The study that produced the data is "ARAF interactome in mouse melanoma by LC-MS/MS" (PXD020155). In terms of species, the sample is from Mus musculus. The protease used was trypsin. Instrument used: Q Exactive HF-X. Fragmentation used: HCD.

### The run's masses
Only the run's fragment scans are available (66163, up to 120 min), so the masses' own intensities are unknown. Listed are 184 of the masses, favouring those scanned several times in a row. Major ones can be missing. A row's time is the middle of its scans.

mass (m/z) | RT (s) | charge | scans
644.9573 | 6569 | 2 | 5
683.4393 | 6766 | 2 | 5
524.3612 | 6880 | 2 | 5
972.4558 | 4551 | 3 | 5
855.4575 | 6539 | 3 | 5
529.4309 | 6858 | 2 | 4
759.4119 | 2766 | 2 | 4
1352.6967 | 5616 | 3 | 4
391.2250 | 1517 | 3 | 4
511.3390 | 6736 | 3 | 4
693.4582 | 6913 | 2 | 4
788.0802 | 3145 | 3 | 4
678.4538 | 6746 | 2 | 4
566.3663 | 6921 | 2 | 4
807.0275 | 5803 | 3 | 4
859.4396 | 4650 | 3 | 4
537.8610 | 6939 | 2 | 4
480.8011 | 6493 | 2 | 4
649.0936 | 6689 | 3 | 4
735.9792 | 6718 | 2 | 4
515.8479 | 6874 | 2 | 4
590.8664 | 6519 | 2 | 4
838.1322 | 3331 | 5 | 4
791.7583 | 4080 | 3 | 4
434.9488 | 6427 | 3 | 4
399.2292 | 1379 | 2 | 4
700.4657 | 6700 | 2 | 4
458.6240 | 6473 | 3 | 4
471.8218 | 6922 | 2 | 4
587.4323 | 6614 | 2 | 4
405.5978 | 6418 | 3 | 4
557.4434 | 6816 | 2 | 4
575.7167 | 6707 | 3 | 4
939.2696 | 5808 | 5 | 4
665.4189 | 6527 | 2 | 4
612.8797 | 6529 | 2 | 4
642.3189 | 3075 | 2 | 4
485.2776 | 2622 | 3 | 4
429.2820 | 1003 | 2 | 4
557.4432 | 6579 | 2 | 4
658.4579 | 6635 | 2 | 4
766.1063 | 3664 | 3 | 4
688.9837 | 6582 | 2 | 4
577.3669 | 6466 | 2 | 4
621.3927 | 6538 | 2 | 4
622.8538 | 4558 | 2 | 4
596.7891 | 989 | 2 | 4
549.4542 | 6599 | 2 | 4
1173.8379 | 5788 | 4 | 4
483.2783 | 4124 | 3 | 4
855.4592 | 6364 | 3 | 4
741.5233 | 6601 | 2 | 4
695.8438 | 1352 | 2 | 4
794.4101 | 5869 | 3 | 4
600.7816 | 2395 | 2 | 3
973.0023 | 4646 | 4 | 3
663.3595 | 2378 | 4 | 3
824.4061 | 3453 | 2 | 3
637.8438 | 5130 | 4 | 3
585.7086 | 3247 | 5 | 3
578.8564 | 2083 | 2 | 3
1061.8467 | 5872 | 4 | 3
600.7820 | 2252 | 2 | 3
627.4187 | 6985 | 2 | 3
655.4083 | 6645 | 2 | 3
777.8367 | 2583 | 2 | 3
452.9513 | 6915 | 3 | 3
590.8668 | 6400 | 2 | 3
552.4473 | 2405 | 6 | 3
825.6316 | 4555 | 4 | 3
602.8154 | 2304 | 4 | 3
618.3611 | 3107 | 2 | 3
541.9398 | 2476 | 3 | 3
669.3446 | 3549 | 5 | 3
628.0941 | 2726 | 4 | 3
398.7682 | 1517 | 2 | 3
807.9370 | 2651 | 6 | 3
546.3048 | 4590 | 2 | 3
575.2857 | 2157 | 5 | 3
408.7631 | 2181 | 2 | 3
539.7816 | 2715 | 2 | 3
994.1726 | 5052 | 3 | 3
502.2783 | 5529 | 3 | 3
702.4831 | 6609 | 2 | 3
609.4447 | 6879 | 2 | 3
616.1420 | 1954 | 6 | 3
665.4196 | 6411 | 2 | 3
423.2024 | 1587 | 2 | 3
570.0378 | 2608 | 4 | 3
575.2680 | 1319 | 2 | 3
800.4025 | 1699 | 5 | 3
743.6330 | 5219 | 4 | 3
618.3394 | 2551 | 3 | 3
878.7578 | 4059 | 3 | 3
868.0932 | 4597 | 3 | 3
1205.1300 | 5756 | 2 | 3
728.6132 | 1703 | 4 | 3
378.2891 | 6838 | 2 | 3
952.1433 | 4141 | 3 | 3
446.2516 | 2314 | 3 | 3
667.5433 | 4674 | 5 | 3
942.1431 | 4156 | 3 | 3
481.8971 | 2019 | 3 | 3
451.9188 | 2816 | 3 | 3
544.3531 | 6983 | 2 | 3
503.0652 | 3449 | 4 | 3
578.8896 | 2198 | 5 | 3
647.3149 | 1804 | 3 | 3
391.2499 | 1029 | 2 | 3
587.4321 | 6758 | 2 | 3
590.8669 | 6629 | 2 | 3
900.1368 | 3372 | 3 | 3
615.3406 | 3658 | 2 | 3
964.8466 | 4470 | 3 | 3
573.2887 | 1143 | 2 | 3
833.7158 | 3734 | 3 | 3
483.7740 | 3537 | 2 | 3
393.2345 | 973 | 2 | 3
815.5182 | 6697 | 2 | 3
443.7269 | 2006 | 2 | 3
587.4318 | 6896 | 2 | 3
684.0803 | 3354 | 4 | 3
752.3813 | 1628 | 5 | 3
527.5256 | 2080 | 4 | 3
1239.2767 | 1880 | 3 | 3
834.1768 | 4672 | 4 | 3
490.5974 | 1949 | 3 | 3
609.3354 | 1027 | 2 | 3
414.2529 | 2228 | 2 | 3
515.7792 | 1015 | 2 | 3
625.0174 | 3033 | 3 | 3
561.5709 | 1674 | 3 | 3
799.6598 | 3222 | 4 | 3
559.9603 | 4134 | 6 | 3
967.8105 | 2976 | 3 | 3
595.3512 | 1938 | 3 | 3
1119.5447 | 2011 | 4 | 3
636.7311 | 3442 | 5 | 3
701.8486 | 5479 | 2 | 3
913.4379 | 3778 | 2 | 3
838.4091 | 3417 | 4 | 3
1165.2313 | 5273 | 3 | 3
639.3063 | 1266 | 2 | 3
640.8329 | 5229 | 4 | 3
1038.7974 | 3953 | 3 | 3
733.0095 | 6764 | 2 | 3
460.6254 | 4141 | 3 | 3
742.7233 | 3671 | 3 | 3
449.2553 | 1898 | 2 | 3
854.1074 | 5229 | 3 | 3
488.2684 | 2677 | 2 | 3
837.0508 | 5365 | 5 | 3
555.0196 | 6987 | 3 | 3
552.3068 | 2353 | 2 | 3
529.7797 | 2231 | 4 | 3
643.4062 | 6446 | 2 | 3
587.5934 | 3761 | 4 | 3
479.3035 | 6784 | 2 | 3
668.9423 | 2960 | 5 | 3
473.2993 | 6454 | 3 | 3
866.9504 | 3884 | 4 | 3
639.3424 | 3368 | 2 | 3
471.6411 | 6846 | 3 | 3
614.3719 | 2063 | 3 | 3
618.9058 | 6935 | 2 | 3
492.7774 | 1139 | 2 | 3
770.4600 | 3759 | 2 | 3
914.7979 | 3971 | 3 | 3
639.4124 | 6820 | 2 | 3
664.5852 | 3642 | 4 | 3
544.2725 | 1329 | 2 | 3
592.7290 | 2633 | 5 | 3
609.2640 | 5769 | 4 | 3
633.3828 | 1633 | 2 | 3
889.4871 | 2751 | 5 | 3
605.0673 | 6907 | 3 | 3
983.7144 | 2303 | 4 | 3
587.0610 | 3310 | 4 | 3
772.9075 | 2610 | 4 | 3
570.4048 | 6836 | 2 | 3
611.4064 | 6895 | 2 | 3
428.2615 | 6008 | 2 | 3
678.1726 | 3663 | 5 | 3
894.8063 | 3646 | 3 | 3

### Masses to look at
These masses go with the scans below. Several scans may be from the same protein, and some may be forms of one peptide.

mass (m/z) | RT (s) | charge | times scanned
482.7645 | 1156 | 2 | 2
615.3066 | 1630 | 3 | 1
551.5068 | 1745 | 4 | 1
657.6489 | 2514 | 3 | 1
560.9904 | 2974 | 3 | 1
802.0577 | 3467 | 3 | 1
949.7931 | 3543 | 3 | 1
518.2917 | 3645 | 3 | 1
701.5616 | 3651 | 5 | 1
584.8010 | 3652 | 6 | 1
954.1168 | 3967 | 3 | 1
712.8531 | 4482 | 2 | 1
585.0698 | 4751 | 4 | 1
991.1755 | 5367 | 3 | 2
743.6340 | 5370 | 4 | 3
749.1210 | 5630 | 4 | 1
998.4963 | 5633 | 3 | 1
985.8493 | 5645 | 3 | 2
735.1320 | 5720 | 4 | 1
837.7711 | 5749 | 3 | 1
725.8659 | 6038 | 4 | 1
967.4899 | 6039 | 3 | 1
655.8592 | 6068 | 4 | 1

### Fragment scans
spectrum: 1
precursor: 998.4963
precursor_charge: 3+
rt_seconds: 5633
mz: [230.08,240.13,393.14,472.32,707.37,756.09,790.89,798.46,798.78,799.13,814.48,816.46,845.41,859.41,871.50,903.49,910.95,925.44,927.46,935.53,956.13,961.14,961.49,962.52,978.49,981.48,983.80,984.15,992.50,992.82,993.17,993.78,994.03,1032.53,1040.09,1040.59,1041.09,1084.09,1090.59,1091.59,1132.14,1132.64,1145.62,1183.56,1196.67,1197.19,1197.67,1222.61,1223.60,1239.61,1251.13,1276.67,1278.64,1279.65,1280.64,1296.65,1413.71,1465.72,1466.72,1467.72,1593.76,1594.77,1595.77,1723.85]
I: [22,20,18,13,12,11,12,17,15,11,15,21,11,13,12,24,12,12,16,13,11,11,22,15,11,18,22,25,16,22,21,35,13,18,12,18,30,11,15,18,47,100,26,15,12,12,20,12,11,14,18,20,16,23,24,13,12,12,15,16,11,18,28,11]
What each peak is:
ion	m/z
y12^2	707.37
y7-18	798.46
y7	816.46
b15^2	859.41
b8	871.50
y8	903.49
b17^2	981.48
prec-18^3	992.50
prec-17^3	992.82
y9	1032.53
y10	1145.62
y21^2	1239.61
y11	1276.67
y12	1413.71
Putative IDs:
1) ITGMLLEIDNSELLHMLESPESLRSK with a potassium ion in place of a proton (+37.956 Da) (unlocalised), low, 40%
Protein: Polyadenylate-binding protein 1 (Pabpc1, P29341), if the peptide is right

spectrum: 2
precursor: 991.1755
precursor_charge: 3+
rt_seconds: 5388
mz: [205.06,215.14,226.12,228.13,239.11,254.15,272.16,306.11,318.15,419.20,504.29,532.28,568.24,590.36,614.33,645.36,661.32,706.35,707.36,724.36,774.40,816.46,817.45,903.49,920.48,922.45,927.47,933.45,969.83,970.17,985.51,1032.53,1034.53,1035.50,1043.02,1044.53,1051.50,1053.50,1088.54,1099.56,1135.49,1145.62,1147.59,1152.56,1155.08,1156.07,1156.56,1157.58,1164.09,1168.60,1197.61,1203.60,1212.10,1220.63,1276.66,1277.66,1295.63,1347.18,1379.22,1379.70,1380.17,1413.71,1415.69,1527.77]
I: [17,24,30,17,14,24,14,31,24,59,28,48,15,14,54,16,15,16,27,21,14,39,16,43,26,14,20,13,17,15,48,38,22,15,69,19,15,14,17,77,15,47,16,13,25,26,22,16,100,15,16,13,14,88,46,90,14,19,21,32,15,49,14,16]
What each peak is:
ion	m/z
GM[Oxidation] internal	205.06
b2	215.14
b3-18	254.15
b3	272.16
TGM[Oxidation] internal	306.11
GM[Oxidation]L internal	318.15
b4	419.20
a5	504.29
b5	532.28
y5	590.36
b6	645.36
y12^2	707.36
b7	774.40
y7	816.46
y8	903.49
y17^2	985.51
y9	1032.53
y18^2	1043.02
y19^2	1099.56
y10	1145.62
y20-18^2	1155.08
y20^2	1164.09
b11	1203.60
y21-17^2	1212.10
y21^2	1220.63
y11	1276.66
y24^2	1379.22
y12	1413.71
Putative IDs:
1) ITGM[Oxidation]LLEIDNSELLHMLESPESLRSK, high, 99%
Protein: Polyadenylate-binding protein 1 (Pabpc1, P29341)

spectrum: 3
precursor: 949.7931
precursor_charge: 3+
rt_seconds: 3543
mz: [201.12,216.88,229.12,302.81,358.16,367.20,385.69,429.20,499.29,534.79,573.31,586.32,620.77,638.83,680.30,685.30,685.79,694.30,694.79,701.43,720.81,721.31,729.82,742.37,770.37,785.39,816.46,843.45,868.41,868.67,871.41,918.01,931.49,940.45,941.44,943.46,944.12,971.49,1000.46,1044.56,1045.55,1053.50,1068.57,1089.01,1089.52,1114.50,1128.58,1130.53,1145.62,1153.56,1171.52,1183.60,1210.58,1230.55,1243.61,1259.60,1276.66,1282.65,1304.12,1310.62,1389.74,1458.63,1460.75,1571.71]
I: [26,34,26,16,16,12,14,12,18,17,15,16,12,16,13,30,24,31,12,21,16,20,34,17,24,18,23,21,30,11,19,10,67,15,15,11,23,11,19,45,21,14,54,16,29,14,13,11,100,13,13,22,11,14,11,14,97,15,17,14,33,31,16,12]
What each peak is:
ion	m/z
a2	201.12
b2	229.12
b3	358.16
b4	429.20
y10^2	573.31
b12-18^2	620.77
y11^2	638.83
b13-18^2	685.30
b13-17^2	685.79
b13^2	694.30
y6	701.43
b14-18^2	720.81
b14-17^2	721.31
b14^2	729.82
b7	742.37
y7	816.46
b8	871.41
y8	931.49
prec-17^3	944.12
b9	1000.46
y9	1044.56
y19^2	1053.50
y20^2	1089.01
b10	1114.50
y10-17	1128.58
y10	1145.62
b11	1171.52
b23^2	1230.55
y11	1276.66
y12	1389.74
b14	1458.63
y13	1460.75
b15	1571.71
Putative IDs:
1) VEEANKAEENGSEALMTLDDQANKLK, high, 99%
Protein: Disabled homolog 2 (Dab2, P98078)

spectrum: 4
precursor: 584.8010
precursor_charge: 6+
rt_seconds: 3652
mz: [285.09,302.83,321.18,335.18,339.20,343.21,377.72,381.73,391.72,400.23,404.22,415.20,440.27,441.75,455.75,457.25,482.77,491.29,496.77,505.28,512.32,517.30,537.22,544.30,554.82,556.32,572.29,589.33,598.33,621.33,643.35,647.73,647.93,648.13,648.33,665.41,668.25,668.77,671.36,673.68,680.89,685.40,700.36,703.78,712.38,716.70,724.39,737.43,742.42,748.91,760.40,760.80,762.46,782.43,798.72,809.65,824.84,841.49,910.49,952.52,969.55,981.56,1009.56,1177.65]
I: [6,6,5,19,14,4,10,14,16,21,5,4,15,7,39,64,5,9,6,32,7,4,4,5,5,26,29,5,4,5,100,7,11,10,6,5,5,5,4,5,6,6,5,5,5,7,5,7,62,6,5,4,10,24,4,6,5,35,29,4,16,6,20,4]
What each peak is:
ion	m/z
y3	343.21
y7^2	381.73
y4	440.27
y6	665.41
y12^2	680.89
y13^2	737.43
y7	762.46
Putative IDs:
1) VGIPQEHVDHDDFDANQLLNKINEPPKPAPR, low, 60%
Protein: Disabled homolog 2 (Dab2, P98078), if the peptide is right
Probably mixed in: GGRGPFPLQVVSVGGPAR [z=3] - y4 400.23, y5 457.25, y6 556.32, b6 572.29, y7 643.35, y8 742.42, b8 782.43, y9 841.49, b9 910.49, y10 969.55, b10 1009.56

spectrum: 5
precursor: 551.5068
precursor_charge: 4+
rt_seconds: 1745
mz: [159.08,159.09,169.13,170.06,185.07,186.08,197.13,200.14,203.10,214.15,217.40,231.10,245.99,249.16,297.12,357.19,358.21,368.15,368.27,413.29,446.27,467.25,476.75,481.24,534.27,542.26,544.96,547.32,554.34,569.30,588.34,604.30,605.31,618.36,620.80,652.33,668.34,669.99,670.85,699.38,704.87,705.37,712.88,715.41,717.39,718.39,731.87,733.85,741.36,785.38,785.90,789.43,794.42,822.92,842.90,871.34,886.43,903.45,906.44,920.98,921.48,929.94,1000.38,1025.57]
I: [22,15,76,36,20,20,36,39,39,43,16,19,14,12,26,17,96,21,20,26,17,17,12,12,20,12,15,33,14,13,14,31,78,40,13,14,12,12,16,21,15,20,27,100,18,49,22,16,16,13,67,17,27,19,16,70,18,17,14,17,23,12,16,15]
What each peak is:
ion	m/z
b2	159.08
y12^2	670.85
y14^2	785.38
y15^2	842.90
y16^2	886.43
y17^2	929.94
Putative IDs:
1) GTDASSDTQEAVNRHGAMEVK, fairly high, 90%
Protein: DNA-directed RNA polymerase I subunit RPA34 (Polr1g, Q76KJ5)
Probably mixed in: EANALAMQQK [z=2] - y4 534.27, y5 605.31, y6 718.39, y7 789.43

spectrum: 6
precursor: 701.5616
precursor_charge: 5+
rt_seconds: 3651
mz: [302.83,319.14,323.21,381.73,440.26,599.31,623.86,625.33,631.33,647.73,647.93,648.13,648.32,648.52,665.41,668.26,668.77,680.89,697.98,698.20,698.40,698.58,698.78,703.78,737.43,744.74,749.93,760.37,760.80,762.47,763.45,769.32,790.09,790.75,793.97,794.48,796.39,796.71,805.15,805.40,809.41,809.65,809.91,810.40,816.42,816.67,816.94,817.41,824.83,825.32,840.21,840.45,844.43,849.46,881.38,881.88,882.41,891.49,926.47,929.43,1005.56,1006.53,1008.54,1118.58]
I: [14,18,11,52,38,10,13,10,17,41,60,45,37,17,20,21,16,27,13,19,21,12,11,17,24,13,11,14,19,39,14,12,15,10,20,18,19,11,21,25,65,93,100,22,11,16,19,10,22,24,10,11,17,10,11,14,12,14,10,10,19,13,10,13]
What each peak is:
ion	m/z
y7^2	381.73
y4	440.26
y11^2	623.86
y28^5	647.73
y28^5 M+1	647.93
y28^5 M+2	648.13
y28^5 M+3	648.32
y6	665.41
y12^2	680.89
y13^2	737.43
y7	762.47
y14^2	793.97
y8	891.49
y9	1005.56
Putative IDs:
1) VGIPQEHVDHDDFDANQLLNKINEPPKPAPR, fairly high, 90%
Protein: Disabled homolog 2 (Dab2, P98078)

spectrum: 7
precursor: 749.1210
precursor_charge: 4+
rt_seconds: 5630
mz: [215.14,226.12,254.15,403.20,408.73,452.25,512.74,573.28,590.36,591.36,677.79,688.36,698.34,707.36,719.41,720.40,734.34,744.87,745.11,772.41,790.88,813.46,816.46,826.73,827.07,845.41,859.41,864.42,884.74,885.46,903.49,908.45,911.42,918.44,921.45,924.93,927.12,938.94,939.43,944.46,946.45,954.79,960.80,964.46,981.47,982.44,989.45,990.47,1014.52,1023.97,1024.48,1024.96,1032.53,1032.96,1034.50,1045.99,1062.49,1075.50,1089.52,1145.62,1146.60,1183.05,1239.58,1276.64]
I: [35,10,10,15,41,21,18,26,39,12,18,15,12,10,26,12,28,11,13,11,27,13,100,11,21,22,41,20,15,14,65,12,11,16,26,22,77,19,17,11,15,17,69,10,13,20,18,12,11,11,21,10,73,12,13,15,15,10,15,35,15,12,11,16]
Relative to scan 2, this peptide measures about 21.95 Da heavier. Recurring here: that scan's b2, y5, y7, y8, y9, y10, y11 and y12^2.
What each peak is:
ion	m/z
b2	215.14
b3-18	254.15
b4	403.20
y7^2	408.73
y8^2	452.25
y5	590.36
y12^2	707.36
y6	719.41
prec-17^4	744.87
prec-17^4 M+1	745.11
y7	816.46
y21^3	826.73
y21^3 M+1	827.07
b15^2	859.41
y22^3	864.42
y8	903.49
b16^2	924.93
y24^3	927.12
y25^3	960.80
b17^2	981.47
y9-18	1014.52
b9	1024.48
y9	1032.53
y18-17^2	1034.50
b18^2	1045.99
b19^2	1089.52
y10	1145.62
y20^2	1183.05
y21^2	1239.58
y11	1276.64
Putative IDs:
1) ITGMLLEIDNSELLHMLESPESLRSK plus a calcium ion in place of two protons (+37.947 Da), site not determined, fairly high, 90%
Protein: Polyadenylate-binding protein 1 (Pabpc1, P29341)

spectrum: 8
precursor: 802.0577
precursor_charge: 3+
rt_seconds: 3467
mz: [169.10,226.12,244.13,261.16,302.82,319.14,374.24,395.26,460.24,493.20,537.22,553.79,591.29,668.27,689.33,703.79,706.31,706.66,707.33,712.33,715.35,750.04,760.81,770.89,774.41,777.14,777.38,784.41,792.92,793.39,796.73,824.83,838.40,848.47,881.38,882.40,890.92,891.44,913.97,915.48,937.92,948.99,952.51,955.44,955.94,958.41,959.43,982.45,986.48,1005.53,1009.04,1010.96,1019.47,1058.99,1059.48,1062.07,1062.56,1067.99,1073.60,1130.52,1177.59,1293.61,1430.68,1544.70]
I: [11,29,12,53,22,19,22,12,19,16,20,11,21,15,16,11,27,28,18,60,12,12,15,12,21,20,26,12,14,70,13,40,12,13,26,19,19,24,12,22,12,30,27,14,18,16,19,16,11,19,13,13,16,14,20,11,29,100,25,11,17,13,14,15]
What each peak is:
ion	m/z
y2-17	244.13
y2	261.16
y3	374.24
PQEHVD internal	706.31
y18^3	712.33
y12^2	715.35
y15-17^2	882.40
y15^2	890.92
y8	915.48
y16^2	955.44
y16^2 M+1	955.94
b17^2	959.43
y17-17^2	1010.96
y17^2	1019.47
y18-18^2	1058.99
y18-17^2	1059.48
y9	1062.56
y18^2	1067.99
y10	1177.59
y13	1544.70
Putative IDs:
1) VGIPQEHVDHDDFDANQLLNK, high, 99%
Protein: Disabled homolog 2 (Dab2, P98078)

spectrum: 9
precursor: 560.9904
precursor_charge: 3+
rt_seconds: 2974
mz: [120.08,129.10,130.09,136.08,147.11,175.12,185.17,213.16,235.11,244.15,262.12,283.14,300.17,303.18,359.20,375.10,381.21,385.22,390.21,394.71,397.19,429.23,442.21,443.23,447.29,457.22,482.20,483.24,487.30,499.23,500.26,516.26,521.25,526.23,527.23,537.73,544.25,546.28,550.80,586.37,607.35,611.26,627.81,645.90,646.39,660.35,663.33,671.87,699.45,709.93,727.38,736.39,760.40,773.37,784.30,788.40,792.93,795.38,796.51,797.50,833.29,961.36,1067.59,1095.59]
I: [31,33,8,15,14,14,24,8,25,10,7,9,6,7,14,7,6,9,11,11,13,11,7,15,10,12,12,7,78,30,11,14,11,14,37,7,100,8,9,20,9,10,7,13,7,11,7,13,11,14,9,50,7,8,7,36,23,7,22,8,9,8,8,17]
What each peak is:
ion	m/z
F immonium	120.08
y1-18	129.10
y1-17	130.09
y1	147.11
a2	235.11
y4^2	244.15
b6^2	394.71
b7^2	443.23
y4	487.30
y5	586.37
y11^2	645.90
b5	660.35
y6	699.45
y12^2	709.93
b6	788.40
y7	796.51
b9	1095.59
Putative IDs:
1) DFQLRQPPLVPSRK, high, 99%
Protein: Disabled homolog 2 (Dab2, P98078)

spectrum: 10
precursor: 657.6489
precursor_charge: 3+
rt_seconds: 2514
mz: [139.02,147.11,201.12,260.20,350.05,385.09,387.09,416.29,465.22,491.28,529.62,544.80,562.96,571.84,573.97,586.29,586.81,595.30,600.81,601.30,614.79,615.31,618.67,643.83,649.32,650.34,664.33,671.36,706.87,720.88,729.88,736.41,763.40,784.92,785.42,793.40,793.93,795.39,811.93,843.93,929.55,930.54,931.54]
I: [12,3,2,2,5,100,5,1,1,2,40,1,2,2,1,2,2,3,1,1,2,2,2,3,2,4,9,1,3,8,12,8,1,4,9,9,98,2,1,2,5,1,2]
What each peak is: -
Putative IDs: no confident match

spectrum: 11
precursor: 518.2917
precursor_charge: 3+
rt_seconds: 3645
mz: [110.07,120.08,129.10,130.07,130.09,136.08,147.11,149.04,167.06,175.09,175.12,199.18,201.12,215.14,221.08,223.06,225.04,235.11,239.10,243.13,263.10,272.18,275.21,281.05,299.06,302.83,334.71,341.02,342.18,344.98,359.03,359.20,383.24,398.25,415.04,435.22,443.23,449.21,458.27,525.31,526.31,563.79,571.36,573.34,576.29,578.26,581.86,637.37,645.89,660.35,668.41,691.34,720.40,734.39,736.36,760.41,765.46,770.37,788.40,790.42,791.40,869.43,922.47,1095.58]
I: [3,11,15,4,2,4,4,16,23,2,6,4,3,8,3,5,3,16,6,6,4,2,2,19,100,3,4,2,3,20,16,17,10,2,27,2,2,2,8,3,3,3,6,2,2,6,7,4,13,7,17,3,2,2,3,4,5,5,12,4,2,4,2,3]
Against scan 9, the neutral mass is about 128.10 Da lighter. Recurring here: scan 9's b5, b6 and b7^2. Moved by the same mass, divided by the ion's charge: that scan's y4 to 359.20 (y3 here), y5 to 458.27 (y4 here), y6 to 571.36 (y5 here), y7 to 668.41 (y6 here), y11^2 to 581.86 (y10^2 here).
What each peak is:
ion	m/z
F immonium	120.08
y1	175.12
a2	235.11
b2	263.10
y6^2	334.71
y3-17	342.18
y3	359.20
y7^2	383.24
QLR internal	398.25
b7^2	443.23
y4	458.27
y9^2	525.31
QLRQ internal	526.31
y5	571.36
y10-17^2	573.34
y10^2	581.86
y11-17^2	637.37
y11^2	645.89
b5	660.35
y6	668.41
a6	760.41
y7	765.46
b6	788.40
Putative IDs:
1) DFQLRQPPLVPSR, high, 99%
Protein: Disabled homolog 2 (Dab2, P98078)

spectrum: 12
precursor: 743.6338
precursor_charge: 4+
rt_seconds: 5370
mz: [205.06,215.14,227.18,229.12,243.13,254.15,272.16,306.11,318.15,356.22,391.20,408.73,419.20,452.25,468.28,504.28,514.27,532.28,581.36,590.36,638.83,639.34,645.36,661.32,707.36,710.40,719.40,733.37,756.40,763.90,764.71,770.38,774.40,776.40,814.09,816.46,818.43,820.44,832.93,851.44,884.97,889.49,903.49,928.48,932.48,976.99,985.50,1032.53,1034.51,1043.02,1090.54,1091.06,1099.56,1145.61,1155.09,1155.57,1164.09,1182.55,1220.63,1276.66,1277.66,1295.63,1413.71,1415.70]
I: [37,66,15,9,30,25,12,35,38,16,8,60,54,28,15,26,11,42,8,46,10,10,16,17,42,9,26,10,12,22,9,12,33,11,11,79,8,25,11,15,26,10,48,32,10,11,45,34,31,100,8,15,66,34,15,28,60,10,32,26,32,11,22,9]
The same neutral mass as scan 2, in a different charge state and at about the same time. Shared peaks include that scan's y11, y12, y12^2, y17^2, y18^2, y19^2, y20^2 and y21^2.
What each peak is:
ion	m/z
GM[Oxidation] internal	205.06
b2	215.14
LL internal	227.18
ID internal	229.12
LE internal	243.13
b3-18	254.15
b3	272.16
TGM[Oxidation] internal	306.11
GM[Oxidation]L internal	318.15
LLE internal	356.22
a4	391.20
y7^2	408.73
b4	419.20
y8^2	452.25
b5-64	468.28
a5	504.28
b5-18	514.27
b5	532.28
b6-64	581.36
y5	590.36
y11^2	638.83
b6	645.36
y12^2	707.36
y6	719.40
y19^3	733.37
b7-18	756.40
y13^2	763.90
b7	774.40
y21^3	814.09
y7	816.46
y14^2	820.44
y15^2	884.97
y8	903.49
y16^2	928.48
y17-17^2	976.99
y17^2	985.50
y9	1032.53
y18-17^2	1034.51
y18^2	1043.02
y19^2	1099.56
y10	1145.61
y20-17^2	1155.57
y20^2	1164.09
y21^2	1220.63
y11	1276.66
y11 M+1	1277.66
y12	1413.71
Putative IDs:
1) ITGM[Oxidation]LLEIDNSELLHMLESPESLRSK, high, 99%
Protein: Polyadenylate-binding protein 1 (Pabpc1, P29341)

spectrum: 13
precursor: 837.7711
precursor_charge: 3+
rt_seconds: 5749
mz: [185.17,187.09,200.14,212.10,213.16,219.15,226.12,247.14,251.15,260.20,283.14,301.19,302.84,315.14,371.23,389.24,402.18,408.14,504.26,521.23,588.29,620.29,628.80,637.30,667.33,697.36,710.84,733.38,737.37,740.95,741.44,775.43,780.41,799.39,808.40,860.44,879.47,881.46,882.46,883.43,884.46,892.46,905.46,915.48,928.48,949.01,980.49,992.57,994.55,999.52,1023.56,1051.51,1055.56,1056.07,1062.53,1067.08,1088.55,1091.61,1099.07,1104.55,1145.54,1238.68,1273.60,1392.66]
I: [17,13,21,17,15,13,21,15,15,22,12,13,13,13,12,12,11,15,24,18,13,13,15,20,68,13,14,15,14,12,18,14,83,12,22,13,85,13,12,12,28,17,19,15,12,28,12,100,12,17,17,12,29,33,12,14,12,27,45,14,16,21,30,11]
What each peak is:
ion	m/z
VL-28 internal	185.17
VL internal	213.16
FV-28 internal	219.15
FV internal	247.14
y2	260.20
b3	315.14
y3-18	371.23
y3	389.24
b4	402.18
YDE internal	408.14
y4	504.26
b13-17^2	628.80
b13^2	637.30
y5	667.33
b14^2	710.84
y6	780.41
b16-17^2	808.40
y7	879.47
b8	884.46
y16^2	892.46
y17^2	949.01
y8	992.57
y19-64^2	1023.56
y19^2	1055.56
y20-64^2	1067.08
b10	1088.55
y9	1091.61
y20^2	1099.07
b11	1145.54
y10	1238.68
b13	1273.60
Putative IDs:
1) GAWSNVLRGM[Oxidation]GGAFVLVLYDEIK, high, 99%
Protein: ADP/ATP translocase 2 (Slc25a5, P51881) (or a close relative)

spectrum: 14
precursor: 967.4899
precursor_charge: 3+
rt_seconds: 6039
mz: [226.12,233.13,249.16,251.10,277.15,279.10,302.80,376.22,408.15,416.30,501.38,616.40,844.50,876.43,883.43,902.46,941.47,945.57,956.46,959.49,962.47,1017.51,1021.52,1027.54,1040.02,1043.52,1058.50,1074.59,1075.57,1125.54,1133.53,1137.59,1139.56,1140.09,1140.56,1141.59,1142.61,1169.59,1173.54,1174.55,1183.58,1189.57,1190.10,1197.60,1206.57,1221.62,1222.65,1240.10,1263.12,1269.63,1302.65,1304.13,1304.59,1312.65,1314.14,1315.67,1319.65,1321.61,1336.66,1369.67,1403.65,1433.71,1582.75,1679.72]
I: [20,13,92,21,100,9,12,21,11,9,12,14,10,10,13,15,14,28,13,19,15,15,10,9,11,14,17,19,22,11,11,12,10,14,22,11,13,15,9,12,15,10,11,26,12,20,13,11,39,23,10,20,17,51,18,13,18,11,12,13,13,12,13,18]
What each peak is:
ion	m/z
a2	249.16
b2	277.15
b3	376.22
y4	501.38
y5	616.40
y7	844.50
y8	945.57
y9	1074.59
y18^2	1075.57
y19^2	1140.09
b10-17	1189.57
y20^2	1197.60
b10	1206.57
y21^2	1263.12
b11-17	1302.65
y22-17^2	1304.13
y22^2	1312.65
b11	1319.65
b12	1433.71
Putative IDs:
1) YLVMDEADRILNMDFETEVDKILK, high, 99%
Protein: Probable ATP-dependent RNA helicase DDX47 (Ddx47, Q9CWX9)

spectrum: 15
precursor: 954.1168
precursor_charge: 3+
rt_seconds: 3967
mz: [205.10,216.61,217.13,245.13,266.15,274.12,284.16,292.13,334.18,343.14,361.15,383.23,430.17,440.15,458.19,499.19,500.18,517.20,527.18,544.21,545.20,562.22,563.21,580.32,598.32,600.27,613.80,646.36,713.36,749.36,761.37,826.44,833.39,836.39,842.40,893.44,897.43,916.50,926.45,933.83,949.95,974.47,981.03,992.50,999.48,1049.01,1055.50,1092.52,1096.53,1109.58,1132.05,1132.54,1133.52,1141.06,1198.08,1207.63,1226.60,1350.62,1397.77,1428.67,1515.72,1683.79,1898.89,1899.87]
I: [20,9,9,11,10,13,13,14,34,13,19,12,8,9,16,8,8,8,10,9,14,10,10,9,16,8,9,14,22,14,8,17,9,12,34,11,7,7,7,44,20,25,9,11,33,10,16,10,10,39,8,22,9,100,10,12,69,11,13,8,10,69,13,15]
What each peak is:
ion	m/z
b2	205.10
PF-28 internal	217.13
PF internal	245.13
PSV-18 internal	266.15
b3-18	274.12
PSV internal	284.16
b3	292.13
y3	334.18
b4-18	361.15
PSVV internal	383.23
PASSD internal	458.19
b6-17	563.21
PSVVSQ internal	598.32
y11^2	613.80
y7	749.36
y16-18^2	833.39
y8	836.39
y16^2	842.40
y17-18^2	897.43
y18^2	949.95
y9	992.50
y19^2	999.48
y20^2	1049.01
y21^2	1092.52
y22-18^2	1132.05
y22-17^2	1132.54
y22^2	1141.06
y23^2	1198.08
y11	1226.60
y13	1428.67
y16	1683.79
y18	1898.89
Putative IDs:
1) GFSSSNPSVVSQPASSDPHRSPFGNPFA, high, 99%
Protein: Disabled homolog 2 (Dab2, P98078)

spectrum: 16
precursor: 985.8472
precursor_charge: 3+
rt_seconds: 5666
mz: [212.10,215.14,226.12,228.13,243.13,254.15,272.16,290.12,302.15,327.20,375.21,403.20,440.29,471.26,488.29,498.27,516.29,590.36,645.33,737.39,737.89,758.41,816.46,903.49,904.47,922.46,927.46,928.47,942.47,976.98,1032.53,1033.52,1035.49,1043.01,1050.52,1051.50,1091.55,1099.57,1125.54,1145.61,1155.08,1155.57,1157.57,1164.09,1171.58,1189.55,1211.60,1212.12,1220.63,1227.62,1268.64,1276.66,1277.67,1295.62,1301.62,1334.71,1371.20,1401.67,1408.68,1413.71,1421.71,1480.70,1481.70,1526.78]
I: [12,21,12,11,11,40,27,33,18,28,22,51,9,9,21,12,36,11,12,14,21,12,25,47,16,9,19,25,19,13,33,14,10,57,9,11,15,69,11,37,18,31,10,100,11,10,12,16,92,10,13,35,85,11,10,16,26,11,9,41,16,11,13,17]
Relative to scan 2, the neutral mass is about 15.98 Da lighter. The peaks in common include that scan's y9, y10, y11, y12, y18^2, y19^2, y20^2 and y21^2. Moved by the same mass: scan 2's b4 to 403.20, b5 to 516.29, b7 to 758.41.
What each peak is:
ion	m/z
b2	215.14
LE internal	243.13
b3-18	254.15
b3	272.16
TGM internal	290.12
GML internal	302.15
a4	375.21
b4	403.20
a5	488.29
b5-18	498.27
b5	516.29
y5	590.36
b7	758.41
y7	816.46
y8	903.49
y16^2	928.47
y9	1032.53
y18^2	1043.01
y19^2	1099.57
y10	1145.61
y20-18^2	1155.08
y20-17^2	1155.57
y20^2	1164.09
y21-18^2	1211.60
y21-17^2	1212.12
y21^2	1220.63
y22-17^2	1268.64
y11	1276.66
y24^2	1371.20
y12	1413.71
y25^2	1421.71
Putative IDs:
1) ITGMLLEIDNSELLHMLESPESLRSK, high, 99%
Protein: Polyadenylate-binding protein 1 (Pabpc1, P29341)

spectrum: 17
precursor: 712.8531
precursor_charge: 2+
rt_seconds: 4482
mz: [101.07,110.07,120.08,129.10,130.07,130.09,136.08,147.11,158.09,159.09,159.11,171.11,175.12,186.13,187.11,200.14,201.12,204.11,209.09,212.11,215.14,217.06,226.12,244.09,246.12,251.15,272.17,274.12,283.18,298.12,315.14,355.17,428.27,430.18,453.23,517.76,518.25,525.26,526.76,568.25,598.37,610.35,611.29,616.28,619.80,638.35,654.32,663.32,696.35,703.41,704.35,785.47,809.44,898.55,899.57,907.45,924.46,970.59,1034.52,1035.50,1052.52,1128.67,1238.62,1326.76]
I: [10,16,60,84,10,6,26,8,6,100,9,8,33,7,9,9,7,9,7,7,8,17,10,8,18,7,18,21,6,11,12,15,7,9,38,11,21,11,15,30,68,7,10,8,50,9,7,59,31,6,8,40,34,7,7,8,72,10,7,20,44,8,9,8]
What each peak is:
ion	m/z
Q immonium	101.07
F immonium	120.08
y1-17	158.09
W immonium	159.09
a2	159.11
y1	175.12
b2	187.11
QD internal	244.09
SW-28 internal	246.12
SW internal	274.12
WQ internal	315.14
b3-18	355.17
y3	453.23
y8-18^2	517.76
y8-17^2	518.25
y8^2	526.76
y4	568.25
y9-17^2	611.29
b5	616.28
y9^2	619.80
y10^2	663.32
y5	696.35
y6	809.44
y7	924.46
y8-18	1034.52
y8-17	1035.50
y8	1052.52
Putative IDs:
1) VSWQDLKDFMR, high, 99%
Protein: Serine/arginine-rich splicing factor 5 (Srsf5, O35326)

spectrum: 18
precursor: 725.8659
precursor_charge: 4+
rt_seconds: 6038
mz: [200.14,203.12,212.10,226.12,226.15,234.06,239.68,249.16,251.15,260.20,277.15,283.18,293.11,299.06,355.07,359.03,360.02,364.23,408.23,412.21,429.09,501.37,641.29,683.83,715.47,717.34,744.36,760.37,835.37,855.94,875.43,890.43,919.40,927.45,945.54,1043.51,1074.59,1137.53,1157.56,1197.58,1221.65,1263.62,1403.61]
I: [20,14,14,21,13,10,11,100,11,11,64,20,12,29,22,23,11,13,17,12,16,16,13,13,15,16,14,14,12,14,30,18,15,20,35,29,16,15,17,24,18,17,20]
Same neutral mass as scan 14, in a different charge state and at about the same time. The peaks in common include scan 14's b2, y4, y9 and y20^2.
What each peak is:
ion	m/z
a2	249.16
y2	260.20
b2	277.15
y4	501.37
y6	715.47
b12^2	717.34
y19^3	760.37
y22^3	875.43
b8-18	919.40
y8	945.54
y9	1074.59
y20^2	1197.58
y10	1221.65
Putative IDs:
1) YLVMDEADRILNMDFETEVDKILK, fairly high, 90%
Protein: Probable ATP-dependent RNA helicase DDX47 (Ddx47, Q9CWX9)

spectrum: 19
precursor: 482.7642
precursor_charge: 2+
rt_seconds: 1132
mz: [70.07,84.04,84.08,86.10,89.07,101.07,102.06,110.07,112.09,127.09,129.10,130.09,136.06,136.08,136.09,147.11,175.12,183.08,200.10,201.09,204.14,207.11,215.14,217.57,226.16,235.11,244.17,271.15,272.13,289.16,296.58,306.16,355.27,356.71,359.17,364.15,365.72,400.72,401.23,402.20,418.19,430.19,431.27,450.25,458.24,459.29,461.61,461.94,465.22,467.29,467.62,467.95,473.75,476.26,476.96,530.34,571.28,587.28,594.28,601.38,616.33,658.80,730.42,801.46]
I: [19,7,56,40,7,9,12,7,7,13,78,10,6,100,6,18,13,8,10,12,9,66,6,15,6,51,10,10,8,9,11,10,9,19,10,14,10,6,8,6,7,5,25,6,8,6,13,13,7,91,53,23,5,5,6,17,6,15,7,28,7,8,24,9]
What each peak is:
ion	m/z
E-18 immonium	84.04
K-17 immonium	84.08
E immonium	102.06
R-17 immonium	112.09
y1-18	129.10
y1-17	130.09
Y immonium	136.08
y1	147.11
a2	207.11
b2	235.11
y7-18^2	356.71
b3	364.15
y7^2	365.72
y8^2	401.23
y4	431.27
y5	530.34
y6	601.38
y7	730.42
y8	801.46
Putative IDs:
1) YAEAVGRAK, high, 99%
Protein: Phosphoglycerate kinase 1 (Pgk1, P09411)
Probably mixed in: RSDVELKDEKPK [z=3] - y2 244.17, b3 359.17, b4 458.24, b5 587.28, y5 616.33

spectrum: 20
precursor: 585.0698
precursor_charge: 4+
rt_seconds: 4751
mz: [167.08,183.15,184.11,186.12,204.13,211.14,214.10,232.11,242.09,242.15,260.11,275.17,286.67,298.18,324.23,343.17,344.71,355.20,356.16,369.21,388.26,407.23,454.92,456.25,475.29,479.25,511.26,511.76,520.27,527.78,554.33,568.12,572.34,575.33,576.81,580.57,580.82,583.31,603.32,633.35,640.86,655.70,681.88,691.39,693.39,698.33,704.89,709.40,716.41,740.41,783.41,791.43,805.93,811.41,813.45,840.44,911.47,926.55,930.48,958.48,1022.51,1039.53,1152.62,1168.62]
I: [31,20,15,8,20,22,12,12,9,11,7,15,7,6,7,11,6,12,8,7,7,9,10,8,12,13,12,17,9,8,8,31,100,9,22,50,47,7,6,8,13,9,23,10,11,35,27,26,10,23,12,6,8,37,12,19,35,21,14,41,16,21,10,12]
What each peak is:
ion	m/z
PL-28 internal	183.15
y2-18	186.12
y2	204.13
PL internal	211.14
a2	232.11
b2-18	242.09
IQ internal	242.15
b2	260.11
y3	275.17
y6^2	286.67
PSL internal	298.18
PLI internal	324.23
GER internal	343.17
y7^2	355.20
b3-17	356.16
PSLA internal	369.21
y4	388.26
y13^3	454.92
y5	475.29
b8-18^2	479.25
y10-18^2	511.26
y10-17^2	511.76
y10^2	520.27
b9-18^2	527.78
y6-18	554.33
y6	572.34
y11^2	576.81
prec-18^4	580.57
prec-17^4	580.82
y12^2	633.35
b11-18^2	640.86
y18^3	655.70
y13^2	681.88
y7-18	691.39
y19^3	693.39
b6-17	698.33
b12-18^2	704.89
y7	709.40
b13-18^2	740.41
b14-18^2	805.93
b7-17	811.41
y8	840.44
y9	911.47
b8-17	958.48
y10-17	1022.51
y10	1039.53
y11	1152.62
b10-17	1168.62
Putative IDs:
1) QMLGERLFPLIQAMHPSLAGK, high, 99%
Protein: Polyadenylate-binding protein 1 (Pabpc1, P29341)

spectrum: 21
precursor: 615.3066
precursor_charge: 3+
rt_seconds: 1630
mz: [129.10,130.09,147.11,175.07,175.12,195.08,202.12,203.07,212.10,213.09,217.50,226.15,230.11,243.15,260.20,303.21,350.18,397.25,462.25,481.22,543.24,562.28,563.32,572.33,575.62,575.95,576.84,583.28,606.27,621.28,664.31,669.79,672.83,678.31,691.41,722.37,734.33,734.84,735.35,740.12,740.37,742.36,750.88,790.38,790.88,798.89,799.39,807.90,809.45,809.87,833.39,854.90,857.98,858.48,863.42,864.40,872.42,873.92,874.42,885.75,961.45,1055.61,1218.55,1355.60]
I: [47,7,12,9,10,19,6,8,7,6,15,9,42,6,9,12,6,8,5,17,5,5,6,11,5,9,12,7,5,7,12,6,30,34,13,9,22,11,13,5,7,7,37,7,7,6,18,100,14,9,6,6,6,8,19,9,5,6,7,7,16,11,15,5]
What each peak is:
ion	m/z
y1-18	129.10
y1-17	130.09
y1	147.11
a2	202.12
b2-18	212.10
b2-17	213.09
b2	230.11
y2	260.20
y3	397.25
y11^2	672.83
y12^2	722.37
y13-17^2	742.36
y13^2	750.88
y14-18^2	798.89
y14-17^2	799.39
y14^2	807.90
y15-17^2	863.42
b8	872.42
Putative IDs:
1) TQNGVSEREQNGFHIK, high, 99%
Protein: Disabled homolog 2 (Dab2, P98078)

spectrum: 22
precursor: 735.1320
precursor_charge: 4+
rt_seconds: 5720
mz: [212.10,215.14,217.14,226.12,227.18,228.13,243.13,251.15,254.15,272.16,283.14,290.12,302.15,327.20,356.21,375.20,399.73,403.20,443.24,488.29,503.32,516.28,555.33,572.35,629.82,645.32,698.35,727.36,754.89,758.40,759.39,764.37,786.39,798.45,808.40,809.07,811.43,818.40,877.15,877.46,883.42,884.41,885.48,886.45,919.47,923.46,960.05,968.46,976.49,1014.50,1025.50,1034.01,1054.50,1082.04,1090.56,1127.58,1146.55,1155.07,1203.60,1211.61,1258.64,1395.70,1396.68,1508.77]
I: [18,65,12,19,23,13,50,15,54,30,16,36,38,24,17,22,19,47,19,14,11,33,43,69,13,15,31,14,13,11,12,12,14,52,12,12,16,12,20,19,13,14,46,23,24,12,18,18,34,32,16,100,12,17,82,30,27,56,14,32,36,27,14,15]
Relative to scan 16, this peptide measures about 18.02 Da lighter. Recurring here: scan 16's b2, b3, b4, b5 and b7. Moved by the same mass: scan 16's y5 to 572.35, y7 to 798.45, y8 to 885.48, y9 to 1014.50, y10 to 1127.58.
What each peak is:
ion	m/z
b2	215.14
LL internal	227.18
LE internal	243.13
LH internal	251.15
b3-18	254.15
b3	272.16
TGM internal	290.12
GML internal	302.15
LLE internal	356.21
a4	375.20
y7^2	399.73
b4	403.20
y8^2	443.24
a5	488.29
y4	503.32
b5	516.28
y5-17	555.33
y5	572.35
y11^2	629.82
y12^2	698.35
y19^3	727.36
y13^2	754.89
b7	758.40
y7	798.45
y14^2	811.43
y8	885.48
y16^2	919.47
y17^2	976.49
y9	1014.50
y18-17^2	1025.50
y18^2	1034.01
y19-17^2	1082.04
y19^2	1090.56
y10	1127.58
y20-17^2	1146.55
y20^2	1155.07
y21^2	1211.61
y11	1258.64
y12	1395.70
y13	1508.77
Putative IDs:
1) ITGMLLEIDNSELLHMLESPES[Dehydrated]LRSK, medium, 70%
2) ITGMLLEIDNSELLHMLESPESLRS[Dehydrated]K, very low, 10%
Same sequence; the site is what is uncertain.
Protein: Polyadenylate-binding protein 1 (Pabpc1, P29341)

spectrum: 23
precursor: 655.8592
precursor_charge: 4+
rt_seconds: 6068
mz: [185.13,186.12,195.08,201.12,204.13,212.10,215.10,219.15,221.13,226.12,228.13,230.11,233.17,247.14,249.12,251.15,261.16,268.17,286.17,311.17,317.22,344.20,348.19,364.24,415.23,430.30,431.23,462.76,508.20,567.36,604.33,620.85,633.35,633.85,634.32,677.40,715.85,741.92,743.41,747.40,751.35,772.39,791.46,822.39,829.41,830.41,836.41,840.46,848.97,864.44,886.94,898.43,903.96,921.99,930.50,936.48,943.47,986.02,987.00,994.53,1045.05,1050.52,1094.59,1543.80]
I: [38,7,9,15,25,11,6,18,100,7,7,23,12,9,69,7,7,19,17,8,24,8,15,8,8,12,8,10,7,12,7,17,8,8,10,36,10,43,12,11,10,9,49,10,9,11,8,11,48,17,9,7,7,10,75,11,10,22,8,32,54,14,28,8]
What each peak is:
ion	m/z
b2	185.13
y2-18	186.12
VT internal	201.12
y2	204.13
TQ-18 internal	212.10
DV internal	215.10
FV-28 internal	219.15
TF-28 internal	221.13
TQ internal	230.11
LF-28 internal	233.17
FV internal	247.14
TF internal	249.12
HL internal	251.15
LF internal	261.16
b3-18	268.17
b3	286.17
y3	317.22
TFV internal	348.19
HLI internal	364.24
b4-18	415.23
y4	430.30
TQYD internal	508.20
y5	567.36
y10^2	620.85
b6	633.35
y11^2	677.40
y12^2	741.92
b7-18	743.41
y13^2	791.46
y14-17^2	840.46
y14^2	848.97
y15-17^2	921.99
y15^2	930.50
y16-17^2	986.02
y16^2	994.53
y17^2	1045.05
y18^2	1094.59
Putative IDs:
1) AITFVTQYDVELFQRIEHLIGK, high, 99%
Protein: Probable ATP-dependent RNA helicase DDX47 (Ddx47, Q9CWX9)

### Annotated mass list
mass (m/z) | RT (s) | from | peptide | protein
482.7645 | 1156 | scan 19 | YAEAVGRAK | Pgk1
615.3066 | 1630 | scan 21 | TQNGVSEREQNGFHIK | Dab2
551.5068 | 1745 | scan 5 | GTDASSDTQEAVNRHGAMEVK | Polr1g
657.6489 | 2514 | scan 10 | not assigned | -
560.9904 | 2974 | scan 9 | DFQLRQPPLVPSRK | Dab2
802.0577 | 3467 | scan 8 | VGIPQEHVDHDDFDANQLLNK | Dab2
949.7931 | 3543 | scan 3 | VEEANKAEENGSEALMTLDDQANKLK | Dab2
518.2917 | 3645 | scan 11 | DFQLRQPPLVPSR | Dab2
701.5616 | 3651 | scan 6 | VGIPQEHVDHDDFDANQLLNKINEPPKPAPR | Dab2
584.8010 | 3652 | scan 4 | VGIPQEHVDHDDFDANQLLNKINEPPKPAPR (uncertain) | Dab2, if the peptide is right
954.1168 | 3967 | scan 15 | GFSSSNPSVVSQPASSDPHRSPFGNPFA | Dab2
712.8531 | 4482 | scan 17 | VSWQDLKDFMR | Srsf5
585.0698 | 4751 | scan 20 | QMLGERLFPLIQAMHPSLAGK | Pabpc1
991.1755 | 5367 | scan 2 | ITGM[Oxidation]LLEIDNSELLHMLESPESLRSK | Pabpc1
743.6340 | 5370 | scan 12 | ITGM[Oxidation]LLEIDNSELLHMLESPESLRSK | Pabpc1
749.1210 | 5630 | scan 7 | ITGMLLEIDNSELLHMLESPESLRSK + a calcium ion in place of two protons (+37.947 Da) (site open) | Pabpc1
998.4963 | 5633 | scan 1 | ITGMLLEIDNSELLHMLESPESLRSK plus a potassium ion in place of a proton (+37.956 Da), site not determined (only a guess) | Pabpc1, if the peptide is right
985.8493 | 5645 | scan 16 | ITGMLLEIDNSELLHMLESPESLRSK | Pabpc1
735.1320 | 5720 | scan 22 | ITGMLLEIDNSELLHMLESPES[Dehydrated]LRSK (site uncertain) | Pabpc1
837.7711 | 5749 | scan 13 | GAWSNVLRGM[Oxidation]GGAFVLVLYDEIK | Slc25a5 (or a close relative)
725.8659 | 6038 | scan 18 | YLVMDEADRILNMDFETEVDKILK | Ddx47
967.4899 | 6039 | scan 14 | YLVMDEADRILNMDFETEVDKILK | Ddx47
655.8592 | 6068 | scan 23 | AITFVTQYDVELFQRIEHLIGK | Ddx47

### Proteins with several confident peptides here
- Scans 2, 7, 12, 16, 20 and 22: 2 peptides of Polyadenylate-binding protein 1 (Pabpc1, P29341). These scans cover residues 560-606 of its 636 residues. Scan 1 may belong here too.
- Scans 3, 6, 8, 9, 11, 15 and 21: 7 peptides of Disabled homolog 2 (Dab2, P98078). These scans cover residues 182-207, 377-392, 655-668, 688-718 and 739-766 of its 766 residues. Scan 4 may belong here too.
- Scans 14, 18 and 23: 2 peptides of Probable ATP-dependent RNA helicase DDX47 (Ddx47, Q9CWX9). These scans cover residues 170-193 and 363-384 of its 455 residues.